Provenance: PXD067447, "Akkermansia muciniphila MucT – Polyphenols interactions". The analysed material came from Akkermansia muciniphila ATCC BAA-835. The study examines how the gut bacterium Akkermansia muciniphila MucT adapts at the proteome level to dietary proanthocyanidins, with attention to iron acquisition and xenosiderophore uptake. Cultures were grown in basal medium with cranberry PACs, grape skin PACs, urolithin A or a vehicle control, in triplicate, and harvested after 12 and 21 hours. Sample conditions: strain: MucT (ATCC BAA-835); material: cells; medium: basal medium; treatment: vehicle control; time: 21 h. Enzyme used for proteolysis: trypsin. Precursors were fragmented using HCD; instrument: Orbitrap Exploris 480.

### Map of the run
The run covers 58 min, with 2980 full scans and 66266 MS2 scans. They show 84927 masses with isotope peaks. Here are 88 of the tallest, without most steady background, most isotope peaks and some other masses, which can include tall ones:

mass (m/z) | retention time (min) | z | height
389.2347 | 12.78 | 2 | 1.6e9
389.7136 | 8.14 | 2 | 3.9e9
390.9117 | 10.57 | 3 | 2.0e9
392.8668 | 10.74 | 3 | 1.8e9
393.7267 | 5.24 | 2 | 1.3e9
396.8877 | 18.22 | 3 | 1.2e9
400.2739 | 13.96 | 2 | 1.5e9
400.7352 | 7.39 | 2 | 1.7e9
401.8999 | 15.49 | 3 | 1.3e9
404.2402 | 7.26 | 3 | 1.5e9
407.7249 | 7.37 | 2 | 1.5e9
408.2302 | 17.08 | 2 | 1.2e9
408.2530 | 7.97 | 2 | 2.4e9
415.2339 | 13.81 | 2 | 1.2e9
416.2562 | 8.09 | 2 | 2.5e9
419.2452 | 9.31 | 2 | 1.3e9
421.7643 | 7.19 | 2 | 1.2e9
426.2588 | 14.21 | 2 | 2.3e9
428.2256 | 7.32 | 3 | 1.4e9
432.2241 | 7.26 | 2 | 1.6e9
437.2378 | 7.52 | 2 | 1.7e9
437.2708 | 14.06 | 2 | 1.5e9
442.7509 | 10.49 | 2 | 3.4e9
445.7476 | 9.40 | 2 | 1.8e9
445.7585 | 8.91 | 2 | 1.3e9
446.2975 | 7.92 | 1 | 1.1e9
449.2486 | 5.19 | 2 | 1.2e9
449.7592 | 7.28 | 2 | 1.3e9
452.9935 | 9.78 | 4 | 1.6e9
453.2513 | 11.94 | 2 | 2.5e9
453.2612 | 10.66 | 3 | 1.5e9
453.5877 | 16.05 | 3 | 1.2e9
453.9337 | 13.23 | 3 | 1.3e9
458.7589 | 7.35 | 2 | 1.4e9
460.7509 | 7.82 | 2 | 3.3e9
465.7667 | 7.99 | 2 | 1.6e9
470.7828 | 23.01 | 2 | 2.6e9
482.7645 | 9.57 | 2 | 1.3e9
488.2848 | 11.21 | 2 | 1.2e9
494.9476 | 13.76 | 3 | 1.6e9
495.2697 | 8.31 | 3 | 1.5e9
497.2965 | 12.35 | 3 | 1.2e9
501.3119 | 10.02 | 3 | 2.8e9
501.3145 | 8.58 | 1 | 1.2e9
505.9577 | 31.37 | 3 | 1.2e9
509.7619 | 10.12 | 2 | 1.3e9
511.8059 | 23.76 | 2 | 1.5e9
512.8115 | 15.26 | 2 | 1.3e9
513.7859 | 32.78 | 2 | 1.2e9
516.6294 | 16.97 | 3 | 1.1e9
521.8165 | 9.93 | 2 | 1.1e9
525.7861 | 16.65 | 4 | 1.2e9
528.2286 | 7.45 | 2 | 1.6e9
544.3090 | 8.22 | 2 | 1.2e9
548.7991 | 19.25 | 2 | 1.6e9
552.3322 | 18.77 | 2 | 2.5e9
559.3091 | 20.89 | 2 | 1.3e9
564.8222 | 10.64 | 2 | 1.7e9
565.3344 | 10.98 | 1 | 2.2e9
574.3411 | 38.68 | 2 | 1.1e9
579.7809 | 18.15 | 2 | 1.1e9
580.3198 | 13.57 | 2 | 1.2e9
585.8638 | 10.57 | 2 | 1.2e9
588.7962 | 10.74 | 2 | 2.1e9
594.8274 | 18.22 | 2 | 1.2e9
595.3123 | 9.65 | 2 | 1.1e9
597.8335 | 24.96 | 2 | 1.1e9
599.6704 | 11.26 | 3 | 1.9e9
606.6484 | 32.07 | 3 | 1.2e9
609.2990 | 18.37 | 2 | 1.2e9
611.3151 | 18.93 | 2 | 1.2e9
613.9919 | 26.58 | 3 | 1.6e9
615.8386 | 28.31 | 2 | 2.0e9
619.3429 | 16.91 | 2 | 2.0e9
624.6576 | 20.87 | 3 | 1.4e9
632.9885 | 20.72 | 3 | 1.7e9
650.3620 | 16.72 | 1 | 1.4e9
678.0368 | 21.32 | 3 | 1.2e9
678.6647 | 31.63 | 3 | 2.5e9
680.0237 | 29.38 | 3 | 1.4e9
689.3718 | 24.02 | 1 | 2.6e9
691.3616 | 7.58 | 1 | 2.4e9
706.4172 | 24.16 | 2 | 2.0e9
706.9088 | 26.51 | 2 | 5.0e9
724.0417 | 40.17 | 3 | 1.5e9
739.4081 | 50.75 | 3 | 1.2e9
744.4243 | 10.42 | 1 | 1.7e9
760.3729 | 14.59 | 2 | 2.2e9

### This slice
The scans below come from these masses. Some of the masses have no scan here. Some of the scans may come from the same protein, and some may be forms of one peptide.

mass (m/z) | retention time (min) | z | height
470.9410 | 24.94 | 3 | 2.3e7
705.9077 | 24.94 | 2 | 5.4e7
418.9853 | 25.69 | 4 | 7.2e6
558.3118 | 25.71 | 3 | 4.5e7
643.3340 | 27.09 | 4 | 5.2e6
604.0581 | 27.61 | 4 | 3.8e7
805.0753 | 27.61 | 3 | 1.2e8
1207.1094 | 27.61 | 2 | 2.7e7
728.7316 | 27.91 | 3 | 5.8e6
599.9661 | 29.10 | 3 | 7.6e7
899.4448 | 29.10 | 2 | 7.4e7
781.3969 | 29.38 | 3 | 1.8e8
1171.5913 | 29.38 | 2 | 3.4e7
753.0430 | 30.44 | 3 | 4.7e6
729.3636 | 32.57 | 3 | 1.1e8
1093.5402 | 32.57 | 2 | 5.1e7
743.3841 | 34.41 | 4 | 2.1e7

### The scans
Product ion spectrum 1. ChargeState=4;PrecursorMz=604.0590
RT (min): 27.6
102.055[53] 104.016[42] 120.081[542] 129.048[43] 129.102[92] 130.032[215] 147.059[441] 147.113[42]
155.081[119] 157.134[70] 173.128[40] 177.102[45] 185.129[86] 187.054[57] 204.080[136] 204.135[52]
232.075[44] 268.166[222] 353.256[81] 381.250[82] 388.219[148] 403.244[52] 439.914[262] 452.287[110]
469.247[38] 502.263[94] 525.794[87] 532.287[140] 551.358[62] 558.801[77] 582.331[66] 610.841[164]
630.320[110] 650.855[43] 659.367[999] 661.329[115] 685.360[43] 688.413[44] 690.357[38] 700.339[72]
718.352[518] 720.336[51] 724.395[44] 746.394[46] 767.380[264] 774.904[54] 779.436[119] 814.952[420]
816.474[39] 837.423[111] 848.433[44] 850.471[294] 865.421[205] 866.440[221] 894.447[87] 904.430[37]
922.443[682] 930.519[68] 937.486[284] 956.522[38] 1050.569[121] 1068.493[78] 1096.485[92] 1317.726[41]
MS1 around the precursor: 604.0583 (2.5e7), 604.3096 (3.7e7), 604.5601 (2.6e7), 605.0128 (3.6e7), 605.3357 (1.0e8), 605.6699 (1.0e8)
Top candidate: RVFEEGFGC(+71.04)PGLIAVHQNPSGK (0.90)
Annotation:
102.055[53](immonium E) 104.016[42](unknown) 120.081[542](b2-NH3 2+) 129.048[43](unknown) 129.102[92](y1-H2O) 130.032[215](unknown) 147.059[441](unknown) 147.113[42](y1)
155.081[119](PG internal) 157.134[70](IA-CO internal) 173.128[40](unknown) 177.102[45](unknown) 185.129[86](IA internal) 187.054[57](unknown) 204.080[136](GC(+71.04)-CO internal) 204.135[52](y2)
232.075[44](GC(+71.04) internal) 268.166[222](PGL internal) 353.256[81](unknown) 381.250[82](PGLI internal) 388.219[148](y4) 403.244[52](b3) 439.914[262](y13 3+) 452.287[110](PGLIA internal)
469.247[38](y9 2+) 502.263[94](y5) 525.794[87](y10 2+) 532.287[140](b4) 551.358[62](PGLIAV internal) 558.801[77](unknown) 582.331[66](y11 2+) 610.841[164](y12 2+)
630.320[110](y6) 650.855[43](y13-NH3 2+) 659.367[999](y13 2+) 661.329[115](b5) 685.360[43](unknown) 688.413[44](unknown) 690.357[38](a6) 700.339[72](b6-H2O)
718.352[518](b6) 720.336[51](unknown) 724.395[44](unknown) 746.394[46](y14 2+) 767.380[264](y7) 774.904[54](y15 2+) 779.436[119](unknown) 814.952[420](unknown)
816.474[39](unknown) 837.423[111](a7) 848.433[44](y16 2+) 850.471[294](unknown) 865.421[205](b7) 866.440[221](y8) 894.447[87](a8) 904.430[37](b8-H2O)
922.443[682](b8) 930.519[68](unknown) 937.486[284](y9) 956.522[38](unknown) 1050.569[121](y10) 1068.493[78](a9) 1096.485[92](b9) 1317.726[41](y13)

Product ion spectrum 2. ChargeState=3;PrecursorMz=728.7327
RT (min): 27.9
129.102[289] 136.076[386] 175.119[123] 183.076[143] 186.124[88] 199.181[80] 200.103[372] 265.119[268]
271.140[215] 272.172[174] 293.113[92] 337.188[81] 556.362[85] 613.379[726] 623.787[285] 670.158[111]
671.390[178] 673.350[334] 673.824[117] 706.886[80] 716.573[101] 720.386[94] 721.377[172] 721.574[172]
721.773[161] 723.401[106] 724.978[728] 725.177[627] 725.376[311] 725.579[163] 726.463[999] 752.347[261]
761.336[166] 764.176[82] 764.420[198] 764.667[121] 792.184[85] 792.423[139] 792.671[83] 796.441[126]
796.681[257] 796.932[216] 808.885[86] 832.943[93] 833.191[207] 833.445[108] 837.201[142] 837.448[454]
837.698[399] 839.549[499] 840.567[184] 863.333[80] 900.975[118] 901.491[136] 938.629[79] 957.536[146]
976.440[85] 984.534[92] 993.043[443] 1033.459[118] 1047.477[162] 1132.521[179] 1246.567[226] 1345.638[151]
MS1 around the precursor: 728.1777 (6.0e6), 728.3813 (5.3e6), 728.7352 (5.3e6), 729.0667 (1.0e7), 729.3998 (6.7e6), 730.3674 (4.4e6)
Top candidate: AQALCMRDSGVNVIIGVRPGK (0.99)
Annotation:
129.102[289](y1-H2O) 136.076[386](unknown) 175.119[123](unknown) 183.076[143](b2-NH3) 186.124[88](y2-H2O) 199.181[80](unknown) 200.103[372](b2) 265.119[268](unknown)
271.140[215](b3) 272.172[174](unknown) 293.113[92](unknown) 337.188[81](unknown) 556.362[85](y5) 613.379[726](y6) 623.787[285](b12 2+) 670.158[111](unknown)
671.390[178](unknown) 673.350[334](unknown) 673.824[117](unknown) 706.886[80](unknown) 716.573[101](unknown) 720.386[94](unknown) 721.377[172](unknown) 721.574[172](unknown)
721.773[161](unknown) 723.401[106](unknown) 724.978[728](unknown) 725.177[627](unknown) 725.376[311](unknown) 725.579[163](unknown) 726.463[999](y7) 752.347[261](unknown)
761.336[166](unknown) 764.176[82](unknown) 764.420[198](unknown) 764.667[121](unknown) 792.184[85](unknown) 792.423[139](unknown) 792.671[83](unknown) 796.441[126](unknown)
796.681[257](unknown) 796.932[216](unknown) 808.885[86](unknown) 832.943[93](unknown) 833.191[207](unknown) 833.445[108](unknown) 837.201[142](unknown) 837.448[454](unknown)
837.698[399](unknown) 839.549[499](y8) 840.567[184](unknown) 863.333[80](unknown) 900.975[118](y17 2+) 901.491[136](unknown) 938.629[79](unknown) 957.536[146](y18 2+)
976.440[85](b9) 984.534[92](y19-NH3 2+) 993.043[443](y19 2+) 1033.459[118](b10) 1047.477[162](unknown) 1132.521[179](b11) 1246.567[226](b12) 1345.638[151](b13)

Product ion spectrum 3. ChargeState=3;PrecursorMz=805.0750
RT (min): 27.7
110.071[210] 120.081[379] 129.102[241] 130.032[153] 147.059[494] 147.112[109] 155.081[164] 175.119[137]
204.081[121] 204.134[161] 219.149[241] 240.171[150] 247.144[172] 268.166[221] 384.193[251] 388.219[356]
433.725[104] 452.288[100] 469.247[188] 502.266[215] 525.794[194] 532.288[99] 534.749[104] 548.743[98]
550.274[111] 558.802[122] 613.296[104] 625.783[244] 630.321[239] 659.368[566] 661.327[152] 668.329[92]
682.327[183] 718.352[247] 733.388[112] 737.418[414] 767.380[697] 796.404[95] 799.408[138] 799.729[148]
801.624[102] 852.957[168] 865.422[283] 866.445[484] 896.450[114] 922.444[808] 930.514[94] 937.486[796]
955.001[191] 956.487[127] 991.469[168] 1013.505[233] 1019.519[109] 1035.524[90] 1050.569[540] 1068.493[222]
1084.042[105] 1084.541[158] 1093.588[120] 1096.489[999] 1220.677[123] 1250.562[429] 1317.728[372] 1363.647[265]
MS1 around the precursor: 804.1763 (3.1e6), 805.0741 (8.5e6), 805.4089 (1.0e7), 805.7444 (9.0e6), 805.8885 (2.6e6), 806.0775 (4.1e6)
Top candidate: VFEEGFGCPGLIAVHQNPSGKAR (0.90)
Annotation:
110.071[210](immonium H) 120.081[379](immonium F) 129.102[241](unknown) 130.032[153](unknown) 147.059[494](unknown) 147.112[109](unknown) 155.081[164](unknown) 175.119[137](y1)
204.081[121](unknown) 204.134[161](unknown) 219.149[241](a2) 240.171[150](unknown) 247.144[172](b2) 268.166[221](unknown) 384.193[251](unknown) 388.219[356](unknown)
433.725[104](unknown) 452.288[100](unknown) 469.247[188](unknown) 502.266[215](unknown) 525.794[194](unknown) 532.288[99](unknown) 534.749[104](unknown) 548.743[98](unknown)
550.274[111](unknown) 558.802[122](unknown) 613.296[104](unknown) 625.783[244](unknown) 630.321[239](unknown) 659.368[566](unknown) 661.327[152](unknown) 668.329[92](unknown)
682.327[183](unknown) 718.352[247](unknown) 733.388[112](unknown) 737.418[414](unknown) 767.380[697](unknown) 796.404[95](unknown) 799.408[138](precursor-NH3 3+) 799.729[148](unknown)
801.624[102](unknown) 852.957[168](y17 2+) 865.422[283](unknown) 866.445[484](unknown) 896.450[114](unknown) 922.444[808](unknown) 930.514[94](unknown) 937.486[796](unknown)
955.001[191](y19 2+) 956.487[127](unknown) 991.469[168](unknown) 1013.505[233](unknown) 1019.519[109](y20 2+) 1035.524[90](unknown) 1050.569[540](unknown) 1068.493[222](unknown)
1084.042[105](y21 2+) 1084.541[158](b21 2+) 1093.588[120](y10) 1096.489[999](unknown) 1220.677[123](unknown) 1250.562[429](unknown) 1317.728[372](unknown) 1363.647[265](unknown)

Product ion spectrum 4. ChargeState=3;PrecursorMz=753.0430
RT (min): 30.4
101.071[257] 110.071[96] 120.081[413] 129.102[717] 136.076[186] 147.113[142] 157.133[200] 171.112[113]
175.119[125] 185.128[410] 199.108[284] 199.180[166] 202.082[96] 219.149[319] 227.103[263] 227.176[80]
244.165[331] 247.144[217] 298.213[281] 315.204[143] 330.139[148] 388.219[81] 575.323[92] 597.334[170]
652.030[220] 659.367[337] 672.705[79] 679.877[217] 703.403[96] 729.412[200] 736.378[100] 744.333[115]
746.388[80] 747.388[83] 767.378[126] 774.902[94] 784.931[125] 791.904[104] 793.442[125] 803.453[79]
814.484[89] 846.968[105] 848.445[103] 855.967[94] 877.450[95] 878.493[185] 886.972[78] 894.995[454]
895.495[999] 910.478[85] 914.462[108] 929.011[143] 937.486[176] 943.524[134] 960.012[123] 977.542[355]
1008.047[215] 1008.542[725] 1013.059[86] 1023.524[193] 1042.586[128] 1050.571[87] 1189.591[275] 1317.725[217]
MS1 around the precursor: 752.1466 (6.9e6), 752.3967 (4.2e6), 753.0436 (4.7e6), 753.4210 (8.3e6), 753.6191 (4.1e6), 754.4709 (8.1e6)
Relative to scan 1, the neutral mass is about 156.10 Da lighter. Recurring here: scan 1's y4, y7, y9, y10, y13, y13 2+, y14 2+ and y15 2+. Moved by the same mass: that scan's b3 to 247.144 (b2 here).
Top candidate: VFEEGFGC(+71.04)PGLIAVHQNPSGK (0.90)
Annotation:
101.071[257](immonium Q) 110.071[96](immonium H) 120.081[413](immonium F) 129.102[717](y1-H2O) 136.076[186](unknown) 147.113[142](y1) 157.133[200](unknown) 171.112[113](unknown)
175.119[125](unknown) 185.128[410](unknown) 199.108[284](unknown) 199.180[166](unknown) 202.082[96](unknown) 219.149[319](a2) 227.103[263](unknown) 227.176[80](unknown)
244.165[331](unknown) 247.144[217](b2) 298.213[281](unknown) 315.204[143](unknown) 330.139[148](unknown) 388.219[81](y4) 575.323[92](unknown) 597.334[170](unknown)
652.030[220](unknown) 659.367[337](y13 2+) 672.705[79](unknown) 679.877[217](unknown) 703.403[96](unknown) 729.412[200](unknown) 736.378[100](unknown) 744.333[115](unknown)
746.388[80](y14 2+) 747.388[83](unknown) 767.378[126](y7) 774.902[94](y15 2+) 784.931[125](unknown) 791.904[104](unknown) 793.442[125](unknown) 803.453[79](unknown)
814.484[89](unknown) 846.968[105](unknown) 848.445[103](unknown) 855.967[94](unknown) 877.450[95](unknown) 878.493[185](unknown) 886.972[78](unknown) 894.995[454](unknown)
895.495[999](unknown) 910.478[85](unknown) 914.462[108](unknown) 929.011[143](unknown) 937.486[176](y9) 943.524[134](unknown) 960.012[123](unknown) 977.542[355](unknown)
1008.047[215](unknown) 1008.542[725](unknown) 1013.059[86](unknown) 1023.524[193](unknown) 1042.586[128](unknown) 1050.571[87](y10) 1189.591[275](unknown) 1317.725[217](y13)

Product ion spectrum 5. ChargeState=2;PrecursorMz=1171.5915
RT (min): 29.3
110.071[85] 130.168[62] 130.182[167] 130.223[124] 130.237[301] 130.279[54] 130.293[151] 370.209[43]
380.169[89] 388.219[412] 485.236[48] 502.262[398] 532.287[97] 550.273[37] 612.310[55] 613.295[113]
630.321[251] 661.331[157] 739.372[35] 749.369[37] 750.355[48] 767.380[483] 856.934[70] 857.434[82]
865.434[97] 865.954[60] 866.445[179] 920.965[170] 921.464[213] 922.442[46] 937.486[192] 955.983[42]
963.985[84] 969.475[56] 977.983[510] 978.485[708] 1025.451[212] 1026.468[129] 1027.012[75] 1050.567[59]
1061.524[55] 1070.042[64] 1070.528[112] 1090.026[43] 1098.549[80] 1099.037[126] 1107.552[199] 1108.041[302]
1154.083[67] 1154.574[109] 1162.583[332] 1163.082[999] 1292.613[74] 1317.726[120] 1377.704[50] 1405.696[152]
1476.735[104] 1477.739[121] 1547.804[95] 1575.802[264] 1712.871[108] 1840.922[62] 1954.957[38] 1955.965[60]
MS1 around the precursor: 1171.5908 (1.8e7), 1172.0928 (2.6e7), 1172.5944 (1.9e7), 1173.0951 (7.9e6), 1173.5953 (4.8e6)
Relative to scan 1, this peptide measures about 71.04 Da lighter. The peaks in common include scan 1's y4, y5, y6, y7, y8, y9, y10 and y13. Shifted by that mass: scan 1's b9 to 1025.451.
Top candidate: RVFEEGFGCPGLIAVHQNPSGK (0.99)
Annotation:
110.071[85](immonium H) 130.168[62](unknown) 130.182[167](unknown) 130.223[124](unknown) 130.237[301](unknown) 130.279[54](unknown) 130.293[151](unknown) 370.209[43](y4-H2O)
380.169[89](HQN internal) 388.219[412](y4) 485.236[48](y5-NH3) 502.262[398](y5) 532.287[97](b4) 550.273[37](unknown) 612.310[55](y6-H2O) 613.295[113](y6-NH3)
630.321[251](y6) 661.331[157](b5) 739.372[35](unknown) 749.369[37](y7-H2O) 750.355[48](y7-NH3) 767.380[483](y7) 856.934[70](b16 2+) 857.434[82](b16 2+ M+1)
865.434[97](unknown) 865.954[60](unknown) 866.445[179](y8) 920.965[170](b17 2+) 921.464[213](b17 2+ M+1) 922.442[46](b8) 937.486[192](y9) 955.983[42](unknown)
963.985[84](unknown) 969.475[56](b18-NH3 2+) 977.983[510](b18 2+) 978.485[708](b18 2+ M+1) 1025.451[212](b9) 1026.468[129](unknown) 1027.012[75](unknown) 1050.567[59](y10)
1061.524[55](unknown) 1070.042[64](unknown) 1070.528[112](unknown) 1090.026[43](b21-NH3 2+) 1098.549[80](unknown) 1099.037[126](unknown) 1107.552[199](unknown) 1108.041[302](unknown)
1154.083[67](unknown) 1154.574[109](unknown) 1162.583[332](precursor-H2O 2+) 1163.082[999](precursor-NH3 2+) 1292.613[74](b12) 1317.726[120](y13) 1377.704[50](a13) 1405.696[152](b13)
1476.735[104](b14) 1477.739[121](b14 M+1) 1547.804[95](a15) 1575.802[264](b15) 1712.871[108](b16) 1840.922[62](b17) 1954.957[38](b18) 1955.965[60](b18 M+1)

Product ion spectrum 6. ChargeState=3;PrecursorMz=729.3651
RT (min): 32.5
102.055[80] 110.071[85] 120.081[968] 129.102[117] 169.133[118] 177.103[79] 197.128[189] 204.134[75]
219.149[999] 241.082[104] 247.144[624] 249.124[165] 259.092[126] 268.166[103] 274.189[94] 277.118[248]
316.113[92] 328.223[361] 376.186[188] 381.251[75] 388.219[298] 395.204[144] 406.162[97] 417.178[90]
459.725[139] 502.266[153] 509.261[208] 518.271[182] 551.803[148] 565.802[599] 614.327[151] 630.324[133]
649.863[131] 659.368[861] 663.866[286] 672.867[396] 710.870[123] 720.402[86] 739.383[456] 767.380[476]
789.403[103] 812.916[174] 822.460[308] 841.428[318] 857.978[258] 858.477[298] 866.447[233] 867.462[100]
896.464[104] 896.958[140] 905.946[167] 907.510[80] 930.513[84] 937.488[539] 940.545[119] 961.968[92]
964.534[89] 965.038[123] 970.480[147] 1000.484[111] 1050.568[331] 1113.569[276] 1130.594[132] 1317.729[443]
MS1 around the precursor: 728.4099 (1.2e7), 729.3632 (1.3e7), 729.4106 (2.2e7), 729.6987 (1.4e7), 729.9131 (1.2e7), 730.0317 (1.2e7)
Against scan 4, this peptide measures about 71.03 Da lighter. The peaks in common include scan 4's b2, y4, y7, y9, y10, y13 and y13 2+. Moved by the same mass, divided by the ion's charge: that scan's y14 2+ to 710.870, y15 2+ to 739.383.
Top candidate: VFEEGFGCPGLIAVHQNPSGK (0.99)
Annotation:
102.055[80](immonium E) 110.071[85](immonium H) 120.081[968](immonium F) 129.102[117](y1-H2O) 169.133[118](unknown) 177.103[79](unknown) 197.128[189](unknown) 204.134[75](y2)
219.149[999](a2) 241.082[104](EE-H2O internal) 247.144[624](b2) 249.124[165](FE-CO internal) 259.092[126](EE internal) 268.166[103](PGL internal) 274.189[94](unknown) 277.118[248](FE internal)
316.113[92](EEG internal) 328.223[361](unknown) 376.186[188](b3) 381.251[75](PGLI internal) 388.219[298](y4) 395.204[144](unknown) 406.162[97](FEE internal) 417.178[90](unknown)
459.725[139](unknown) 502.266[153](y5) 509.261[208](unknown) 518.271[182](unknown) 551.803[148](unknown) 565.802[599](unknown) 614.327[151](unknown) 630.324[133](y6)
649.863[131](unknown) 659.368[861](y13 2+) 663.866[286](unknown) 672.867[396](unknown) 710.870[123](y14 2+) 720.402[86](unknown) 739.383[456](y15 2+) 767.380[476](y7)
789.403[103](unknown) 812.916[174](y16 2+) 822.460[308](unknown) 841.428[318](y17 2+) 857.978[258](unknown) 858.477[298](unknown) 866.447[233](y8) 867.462[100](unknown)
896.464[104](unknown) 896.958[140](unknown) 905.946[167](y18 2+) 907.510[80](unknown) 930.513[84](unknown) 937.488[539](y9) 940.545[119](unknown) 961.968[92](unknown)
964.534[89](unknown) 965.038[123](unknown) 970.480[147](unknown) 1000.484[111](unknown) 1050.568[331](y10) 1113.569[276](unknown) 1130.594[132](unknown) 1317.729[443](y13)

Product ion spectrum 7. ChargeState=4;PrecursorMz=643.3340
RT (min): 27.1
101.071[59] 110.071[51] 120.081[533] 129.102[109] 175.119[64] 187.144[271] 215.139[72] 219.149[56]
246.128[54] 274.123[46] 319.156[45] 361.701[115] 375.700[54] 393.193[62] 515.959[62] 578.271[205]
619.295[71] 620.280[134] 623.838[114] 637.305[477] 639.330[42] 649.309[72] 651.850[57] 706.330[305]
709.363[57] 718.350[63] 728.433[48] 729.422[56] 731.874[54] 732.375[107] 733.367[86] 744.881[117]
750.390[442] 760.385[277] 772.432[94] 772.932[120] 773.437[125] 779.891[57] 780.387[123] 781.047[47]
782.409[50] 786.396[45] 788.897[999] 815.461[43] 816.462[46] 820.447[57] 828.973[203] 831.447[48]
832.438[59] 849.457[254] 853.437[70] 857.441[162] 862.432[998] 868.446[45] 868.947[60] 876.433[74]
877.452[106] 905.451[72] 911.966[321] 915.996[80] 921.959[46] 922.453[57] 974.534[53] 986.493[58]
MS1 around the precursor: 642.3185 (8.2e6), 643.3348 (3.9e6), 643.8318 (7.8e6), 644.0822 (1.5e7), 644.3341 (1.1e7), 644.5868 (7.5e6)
Top candidate: none found

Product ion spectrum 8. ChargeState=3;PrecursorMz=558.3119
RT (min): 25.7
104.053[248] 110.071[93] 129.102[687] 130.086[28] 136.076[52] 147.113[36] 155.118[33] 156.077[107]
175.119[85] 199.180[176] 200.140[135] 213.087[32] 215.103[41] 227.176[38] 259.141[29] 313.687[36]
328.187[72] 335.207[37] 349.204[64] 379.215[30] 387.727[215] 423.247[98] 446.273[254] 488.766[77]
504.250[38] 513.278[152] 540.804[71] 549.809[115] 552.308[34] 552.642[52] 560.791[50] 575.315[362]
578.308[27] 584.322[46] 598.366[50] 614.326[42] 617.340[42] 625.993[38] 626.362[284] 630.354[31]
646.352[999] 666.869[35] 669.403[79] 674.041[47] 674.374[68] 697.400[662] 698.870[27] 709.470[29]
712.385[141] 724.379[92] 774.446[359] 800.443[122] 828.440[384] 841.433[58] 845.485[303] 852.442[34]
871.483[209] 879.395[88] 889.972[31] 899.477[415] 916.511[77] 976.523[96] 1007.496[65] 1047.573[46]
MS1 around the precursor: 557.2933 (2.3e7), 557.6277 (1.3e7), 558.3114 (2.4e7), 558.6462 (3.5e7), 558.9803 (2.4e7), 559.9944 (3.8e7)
Top candidate: ARDVALAMAKAEGLTR (0.99)
Annotation:
104.053[248](immonium M) 110.071[93](unknown) 129.102[687](unknown) 130.086[28](unknown) 136.076[52](unknown) 147.113[36](unknown) 155.118[33](unknown) 156.077[107](unknown)
175.119[85](y1) 199.180[176](unknown) 200.140[135](AK internal) 213.087[32](unknown) 215.103[41](DV internal) 227.176[38](unknown) 259.141[29](y2-NH3) 313.687[36](b6 2+)
328.187[72](unknown) 335.207[37](unknown) 349.204[64](b7 2+) 379.215[30](y7-NH3 2+) 387.727[215](y7 2+) 423.247[98](y8 2+) 446.273[254](y4) 488.766[77](y9 2+)
504.250[38](unknown) 513.278[152](b5) 540.804[71](b11-H2O 2+) 549.809[115](b11 2+) 552.308[34](precursor-H2O 3+) 552.642[52](precursor-H2O 3+ M+1) 560.791[50](unknown) 575.315[362](y5)
578.308[27](unknown) 584.322[46](unknown) 598.366[50](a6) 614.326[42](b12 2+) 617.340[42](unknown) 625.993[38](unknown) 626.362[284](b6) 630.354[31](unknown)
646.352[999](y6) 666.869[35](unknown) 669.403[79](a7) 674.041[47](unknown) 674.374[68](unknown) 697.400[662](b7) 698.870[27](unknown) 709.470[29](unknown)
712.385[141](unknown) 724.379[92](unknown) 774.446[359](y7) 800.443[122](a8) 828.440[384](b8) 841.433[58](unknown) 845.485[303](y8) 852.442[34](unknown)
871.483[209](a9) 879.395[88](unknown) 889.972[31](unknown) 899.477[415](b9) 916.511[77](unknown) 976.523[96](y9) 1007.496[65](unknown) 1047.573[46](unknown)

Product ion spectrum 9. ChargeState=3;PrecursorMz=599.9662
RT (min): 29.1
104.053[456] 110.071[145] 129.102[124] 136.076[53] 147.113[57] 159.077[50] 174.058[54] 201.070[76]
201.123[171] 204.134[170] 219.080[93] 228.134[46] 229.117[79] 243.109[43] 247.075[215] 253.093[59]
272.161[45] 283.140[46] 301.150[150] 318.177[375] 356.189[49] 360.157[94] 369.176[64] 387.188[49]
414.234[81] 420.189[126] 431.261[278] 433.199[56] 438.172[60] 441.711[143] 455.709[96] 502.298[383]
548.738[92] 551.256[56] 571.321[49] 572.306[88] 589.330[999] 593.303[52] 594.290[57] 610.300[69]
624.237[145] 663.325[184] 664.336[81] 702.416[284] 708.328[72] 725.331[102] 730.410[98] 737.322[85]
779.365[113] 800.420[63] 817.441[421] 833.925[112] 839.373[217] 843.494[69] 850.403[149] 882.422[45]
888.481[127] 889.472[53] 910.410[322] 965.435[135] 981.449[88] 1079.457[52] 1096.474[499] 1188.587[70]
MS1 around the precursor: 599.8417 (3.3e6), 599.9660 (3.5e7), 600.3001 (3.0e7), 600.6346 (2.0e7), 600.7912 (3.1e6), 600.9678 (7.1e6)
Top candidate: MDIIHDNAADLSALNGK (0.99)
Annotation:
104.053[456](immonium M) 110.071[145](immonium H) 129.102[124](y1-H2O) 136.076[53](unknown) 147.113[57](y1) 159.077[50](SA internal) 174.058[54](unknown) 201.070[76](unknown)
201.123[171](LS internal) 204.134[170](y2) 219.080[93](a2) 228.134[46](LN internal) 229.117[79](DI internal) 243.109[43](unknown) 247.075[215](b2) 253.093[59](HD internal)
272.161[45](LSA internal) 283.140[46](unknown) 301.150[150](y3-NH3) 318.177[375](y3) 356.189[49](unknown) 360.157[94](b3) 369.176[64](unknown) 387.188[49](ADLS internal)
414.234[81](y4-NH3) 420.189[126](b7 2+) 431.261[278](y4) 433.199[56](unknown) 438.172[60](HDNA internal) 441.711[143](unknown) 455.709[96](b8 2+) 502.298[383](y5)
548.738[92](b10 2+) 551.256[56](unknown) 571.321[49](y6-H2O) 572.306[88](y6-NH3) 589.330[999](y6) 593.303[52](unknown) 594.290[57](precursor-NH3 3+) 610.300[69](b5)
624.237[145](unknown) 663.325[184](y13 2+) 664.336[81](unknown) 702.416[284](y7) 708.328[72](unknown) 725.331[102](b6) 730.410[98](unknown) 737.322[85](unknown)
779.365[113](unknown) 800.420[63](y8-NH3) 817.441[421](y8) 833.925[112](y16 2+) 839.373[217](b7) 843.494[69](unknown) 850.403[149](unknown) 882.422[45](unknown)
888.481[127](y9) 889.472[53](unknown) 910.410[322](b8) 965.435[135](unknown) 981.449[88](b9) 1079.457[52](b10-NH3) 1096.474[499](b10) 1188.587[70](y12)

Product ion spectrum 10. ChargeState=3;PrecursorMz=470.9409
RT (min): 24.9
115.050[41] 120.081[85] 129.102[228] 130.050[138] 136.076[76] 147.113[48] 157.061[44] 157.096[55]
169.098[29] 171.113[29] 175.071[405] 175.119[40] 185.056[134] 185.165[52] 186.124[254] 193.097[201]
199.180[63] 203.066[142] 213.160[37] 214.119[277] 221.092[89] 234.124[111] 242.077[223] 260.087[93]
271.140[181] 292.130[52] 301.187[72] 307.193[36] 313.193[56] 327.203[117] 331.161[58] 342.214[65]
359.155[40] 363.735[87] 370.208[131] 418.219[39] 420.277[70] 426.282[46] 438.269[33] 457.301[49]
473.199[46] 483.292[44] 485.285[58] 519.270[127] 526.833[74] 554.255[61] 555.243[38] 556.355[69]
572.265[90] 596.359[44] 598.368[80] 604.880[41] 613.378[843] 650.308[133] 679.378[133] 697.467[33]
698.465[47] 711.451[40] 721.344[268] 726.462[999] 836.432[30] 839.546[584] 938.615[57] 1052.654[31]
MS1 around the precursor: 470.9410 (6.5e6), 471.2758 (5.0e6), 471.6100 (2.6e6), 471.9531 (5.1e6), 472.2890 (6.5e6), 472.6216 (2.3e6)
Compared with scan 2, this peptide measures about 773.38 Da lighter. The peaks in common include that scan's y5, y6, y7 and y8. Shifted by that mass: that scan's b9 to 203.066 (b2 here), b10 to 260.087 (b3 here), b11 to 359.155 (b4 here), b12 to 473.199 (b5 here), b13 to 572.265 (b6 here).
Top candidate: DSGVNVIIGVRPGK (0.99)
Annotation:
115.050[41](unknown) 120.081[85](unknown) 129.102[228](y1-H2O) 130.050[138](unknown) 136.076[76](unknown) 147.113[48](y1) 157.061[44](unknown) 157.096[55](GV internal)
169.098[29](unknown) 171.113[29](IG internal) 175.071[405](a2) 175.119[40](unknown) 185.056[134](b2-H2O) 185.165[52](VI-CO internal) 186.124[254](y2-H2O) 193.097[201](unknown)
199.180[63](unknown) 203.066[142](b2) 213.160[37](VI internal) 214.119[277](VN internal) 221.092[89](unknown) 234.124[111](unknown) 242.077[223](b3-H2O) 260.087[93](b3)
271.140[181](GVN internal) 292.130[52](unknown) 301.187[72](y3) 307.193[36](y6 2+) 313.193[56](unknown) 327.203[117](NVI internal) 331.161[58](a4) 342.214[65](unknown)
359.155[40](b4) 363.735[87](y7 2+) 370.208[131](GVNV internal) 418.219[39](unknown) 420.277[70](y8 2+) 426.282[46](IGVR internal) 438.269[33](unknown) 457.301[49](unknown)
473.199[46](b5) 483.292[44](unknown) 485.285[58](unknown) 519.270[127](unknown) 526.833[74](y10 2+) 554.255[61](b6-H2O) 555.243[38](b6-NH3) 556.355[69](y5)
572.265[90](b6) 596.359[44](unknown) 598.368[80](unknown) 604.880[41](y12 2+) 613.378[843](y6) 650.308[133](unknown) 679.378[133](unknown) 697.467[33](unknown)
698.465[47](unknown) 711.451[40](unknown) 721.344[268](unknown) 726.462[999](y7) 836.432[30](unknown) 839.546[584](y8) 938.615[57](y9) 1052.654[31](y10)
Probable co-eluting peptide: GYAMTGWR (2+), giving y1 175.119, b2 221.092, b3 292.130, y3 418.219, y4 519.270, y5 650.308, y6 721.344

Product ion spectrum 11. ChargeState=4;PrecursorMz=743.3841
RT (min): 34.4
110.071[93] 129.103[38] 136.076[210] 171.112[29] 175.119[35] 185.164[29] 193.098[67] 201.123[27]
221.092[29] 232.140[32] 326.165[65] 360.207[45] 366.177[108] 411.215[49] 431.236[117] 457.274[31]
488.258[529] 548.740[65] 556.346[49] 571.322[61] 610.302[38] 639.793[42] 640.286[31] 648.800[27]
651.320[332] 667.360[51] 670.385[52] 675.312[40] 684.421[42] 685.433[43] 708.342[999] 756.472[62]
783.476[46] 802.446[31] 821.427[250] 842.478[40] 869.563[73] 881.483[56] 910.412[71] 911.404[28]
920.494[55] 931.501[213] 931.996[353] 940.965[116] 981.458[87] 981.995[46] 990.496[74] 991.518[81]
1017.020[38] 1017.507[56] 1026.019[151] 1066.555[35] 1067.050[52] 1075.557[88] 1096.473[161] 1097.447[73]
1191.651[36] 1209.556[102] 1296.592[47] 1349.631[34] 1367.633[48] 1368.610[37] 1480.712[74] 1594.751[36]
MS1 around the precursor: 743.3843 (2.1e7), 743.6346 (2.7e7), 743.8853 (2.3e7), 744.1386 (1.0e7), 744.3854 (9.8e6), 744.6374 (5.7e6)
Compared with scan 9, this peptide measures about 1172.63 Da heavier. Recurring here: scan 9's b5, b8, b10 and b10 2+.
Top candidate: MDIIHDNAADLSALNGKTVAVIGYGAQGR (0.99)
Annotation:
110.071[93](immonium H) 129.103[38](unknown) 136.076[210](immonium Y) 171.112[29](VA internal) 175.119[35](y1) 185.164[29](unknown) 193.098[67](GY-CO internal) 201.123[27](LS internal)
221.092[29](GY internal) 232.140[32](y2) 326.165[65](y6 2+) 360.207[45](unknown) 366.177[108](IHD internal) 411.215[49](y8 2+) 431.236[117](y4) 457.274[31](unknown)
488.258[529](y5) 548.740[65](b10 2+) 556.346[49](unknown) 571.322[61](unknown) 610.302[38](b5) 639.793[42](b12-H2O 2+) 640.286[31](b12-NH3 2+) 648.800[27](b12 2+)
651.320[332](y6) 667.360[51](unknown) 670.385[52](unknown) 675.312[40](b13-H2O 2+) 684.421[42](unknown) 685.433[43](unknown) 708.342[999](y7) 756.472[62](unknown)
783.476[46](unknown) 802.446[31](y16 2+) 821.427[250](y8) 842.478[40](unknown) 869.563[73](unknown) 881.483[56](y18 2+) 910.412[71](b8) 911.404[28](unknown)
920.494[55](y9) 931.501[213](unknown) 931.996[353](unknown) 940.965[116](b18 2+) 981.458[87](unknown) 981.995[46](unknown) 990.496[74](b19 2+) 991.518[81](unknown)
1017.020[38](unknown) 1017.507[56](b20-NH3 2+) 1026.019[151](b20 2+) 1066.555[35](unknown) 1067.050[52](unknown) 1075.557[88](b21 2+) 1096.473[161](b10) 1097.447[73](unknown)
1191.651[36](y12) 1209.556[102](b11) 1296.592[47](b12) 1349.631[34](unknown) 1367.633[48](b13) 1368.610[37](unknown) 1480.712[74](b14) 1594.751[36](b15)

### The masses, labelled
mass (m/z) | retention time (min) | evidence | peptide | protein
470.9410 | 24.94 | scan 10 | DSGVNVIIGVRPGK | ilvC
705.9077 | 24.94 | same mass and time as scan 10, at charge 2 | DSGVNVIIGVRPGK | ilvC
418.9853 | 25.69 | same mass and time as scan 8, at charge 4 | ARDVALAMAKAEGLTR | ilvC
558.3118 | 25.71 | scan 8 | ARDVALAMAKAEGLTR | ilvC
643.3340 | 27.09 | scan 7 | no label | -
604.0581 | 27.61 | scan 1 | RVFEEGFGC(+71.04)PGLIAVHQNPSGK | ilvC
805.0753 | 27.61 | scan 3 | VFEEGFGCPGLIAVHQNPSGKAR | ilvC
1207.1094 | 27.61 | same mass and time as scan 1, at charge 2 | RVFEEGFGC(+71.04)PGLIAVHQNPSGK | ilvC
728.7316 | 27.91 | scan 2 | AQALCMRDSGVNVIIGVRPGK | ilvC
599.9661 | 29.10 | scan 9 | MDIIHDNAADLSALNGK | ilvC
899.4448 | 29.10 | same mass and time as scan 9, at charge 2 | MDIIHDNAADLSALNGK | ilvC
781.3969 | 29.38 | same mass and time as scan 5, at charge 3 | RVFEEGFGCPGLIAVHQNPSGK | ilvC
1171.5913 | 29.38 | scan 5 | RVFEEGFGCPGLIAVHQNPSGK | ilvC
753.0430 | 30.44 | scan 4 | VFEEGFGC(+71.04)PGLIAVHQNPSGK | ilvC
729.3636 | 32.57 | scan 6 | VFEEGFGCPGLIAVHQNPSGK | ilvC
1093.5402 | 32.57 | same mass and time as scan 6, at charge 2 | VFEEGFGCPGLIAVHQNPSGK | ilvC
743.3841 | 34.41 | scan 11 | MDIIHDNAADLSALNGKTVAVIGYGAQGR | ilvC

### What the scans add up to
- Scans 1, 2, 3, 4, 5, 6, 8, 9, 10 and 11: 8 peptides of Ketol-acid reductoisomerase (NADP(+)) (ilvC, B2URB8). These scans cover residues 1-50 and 137-174 of its 326 residues.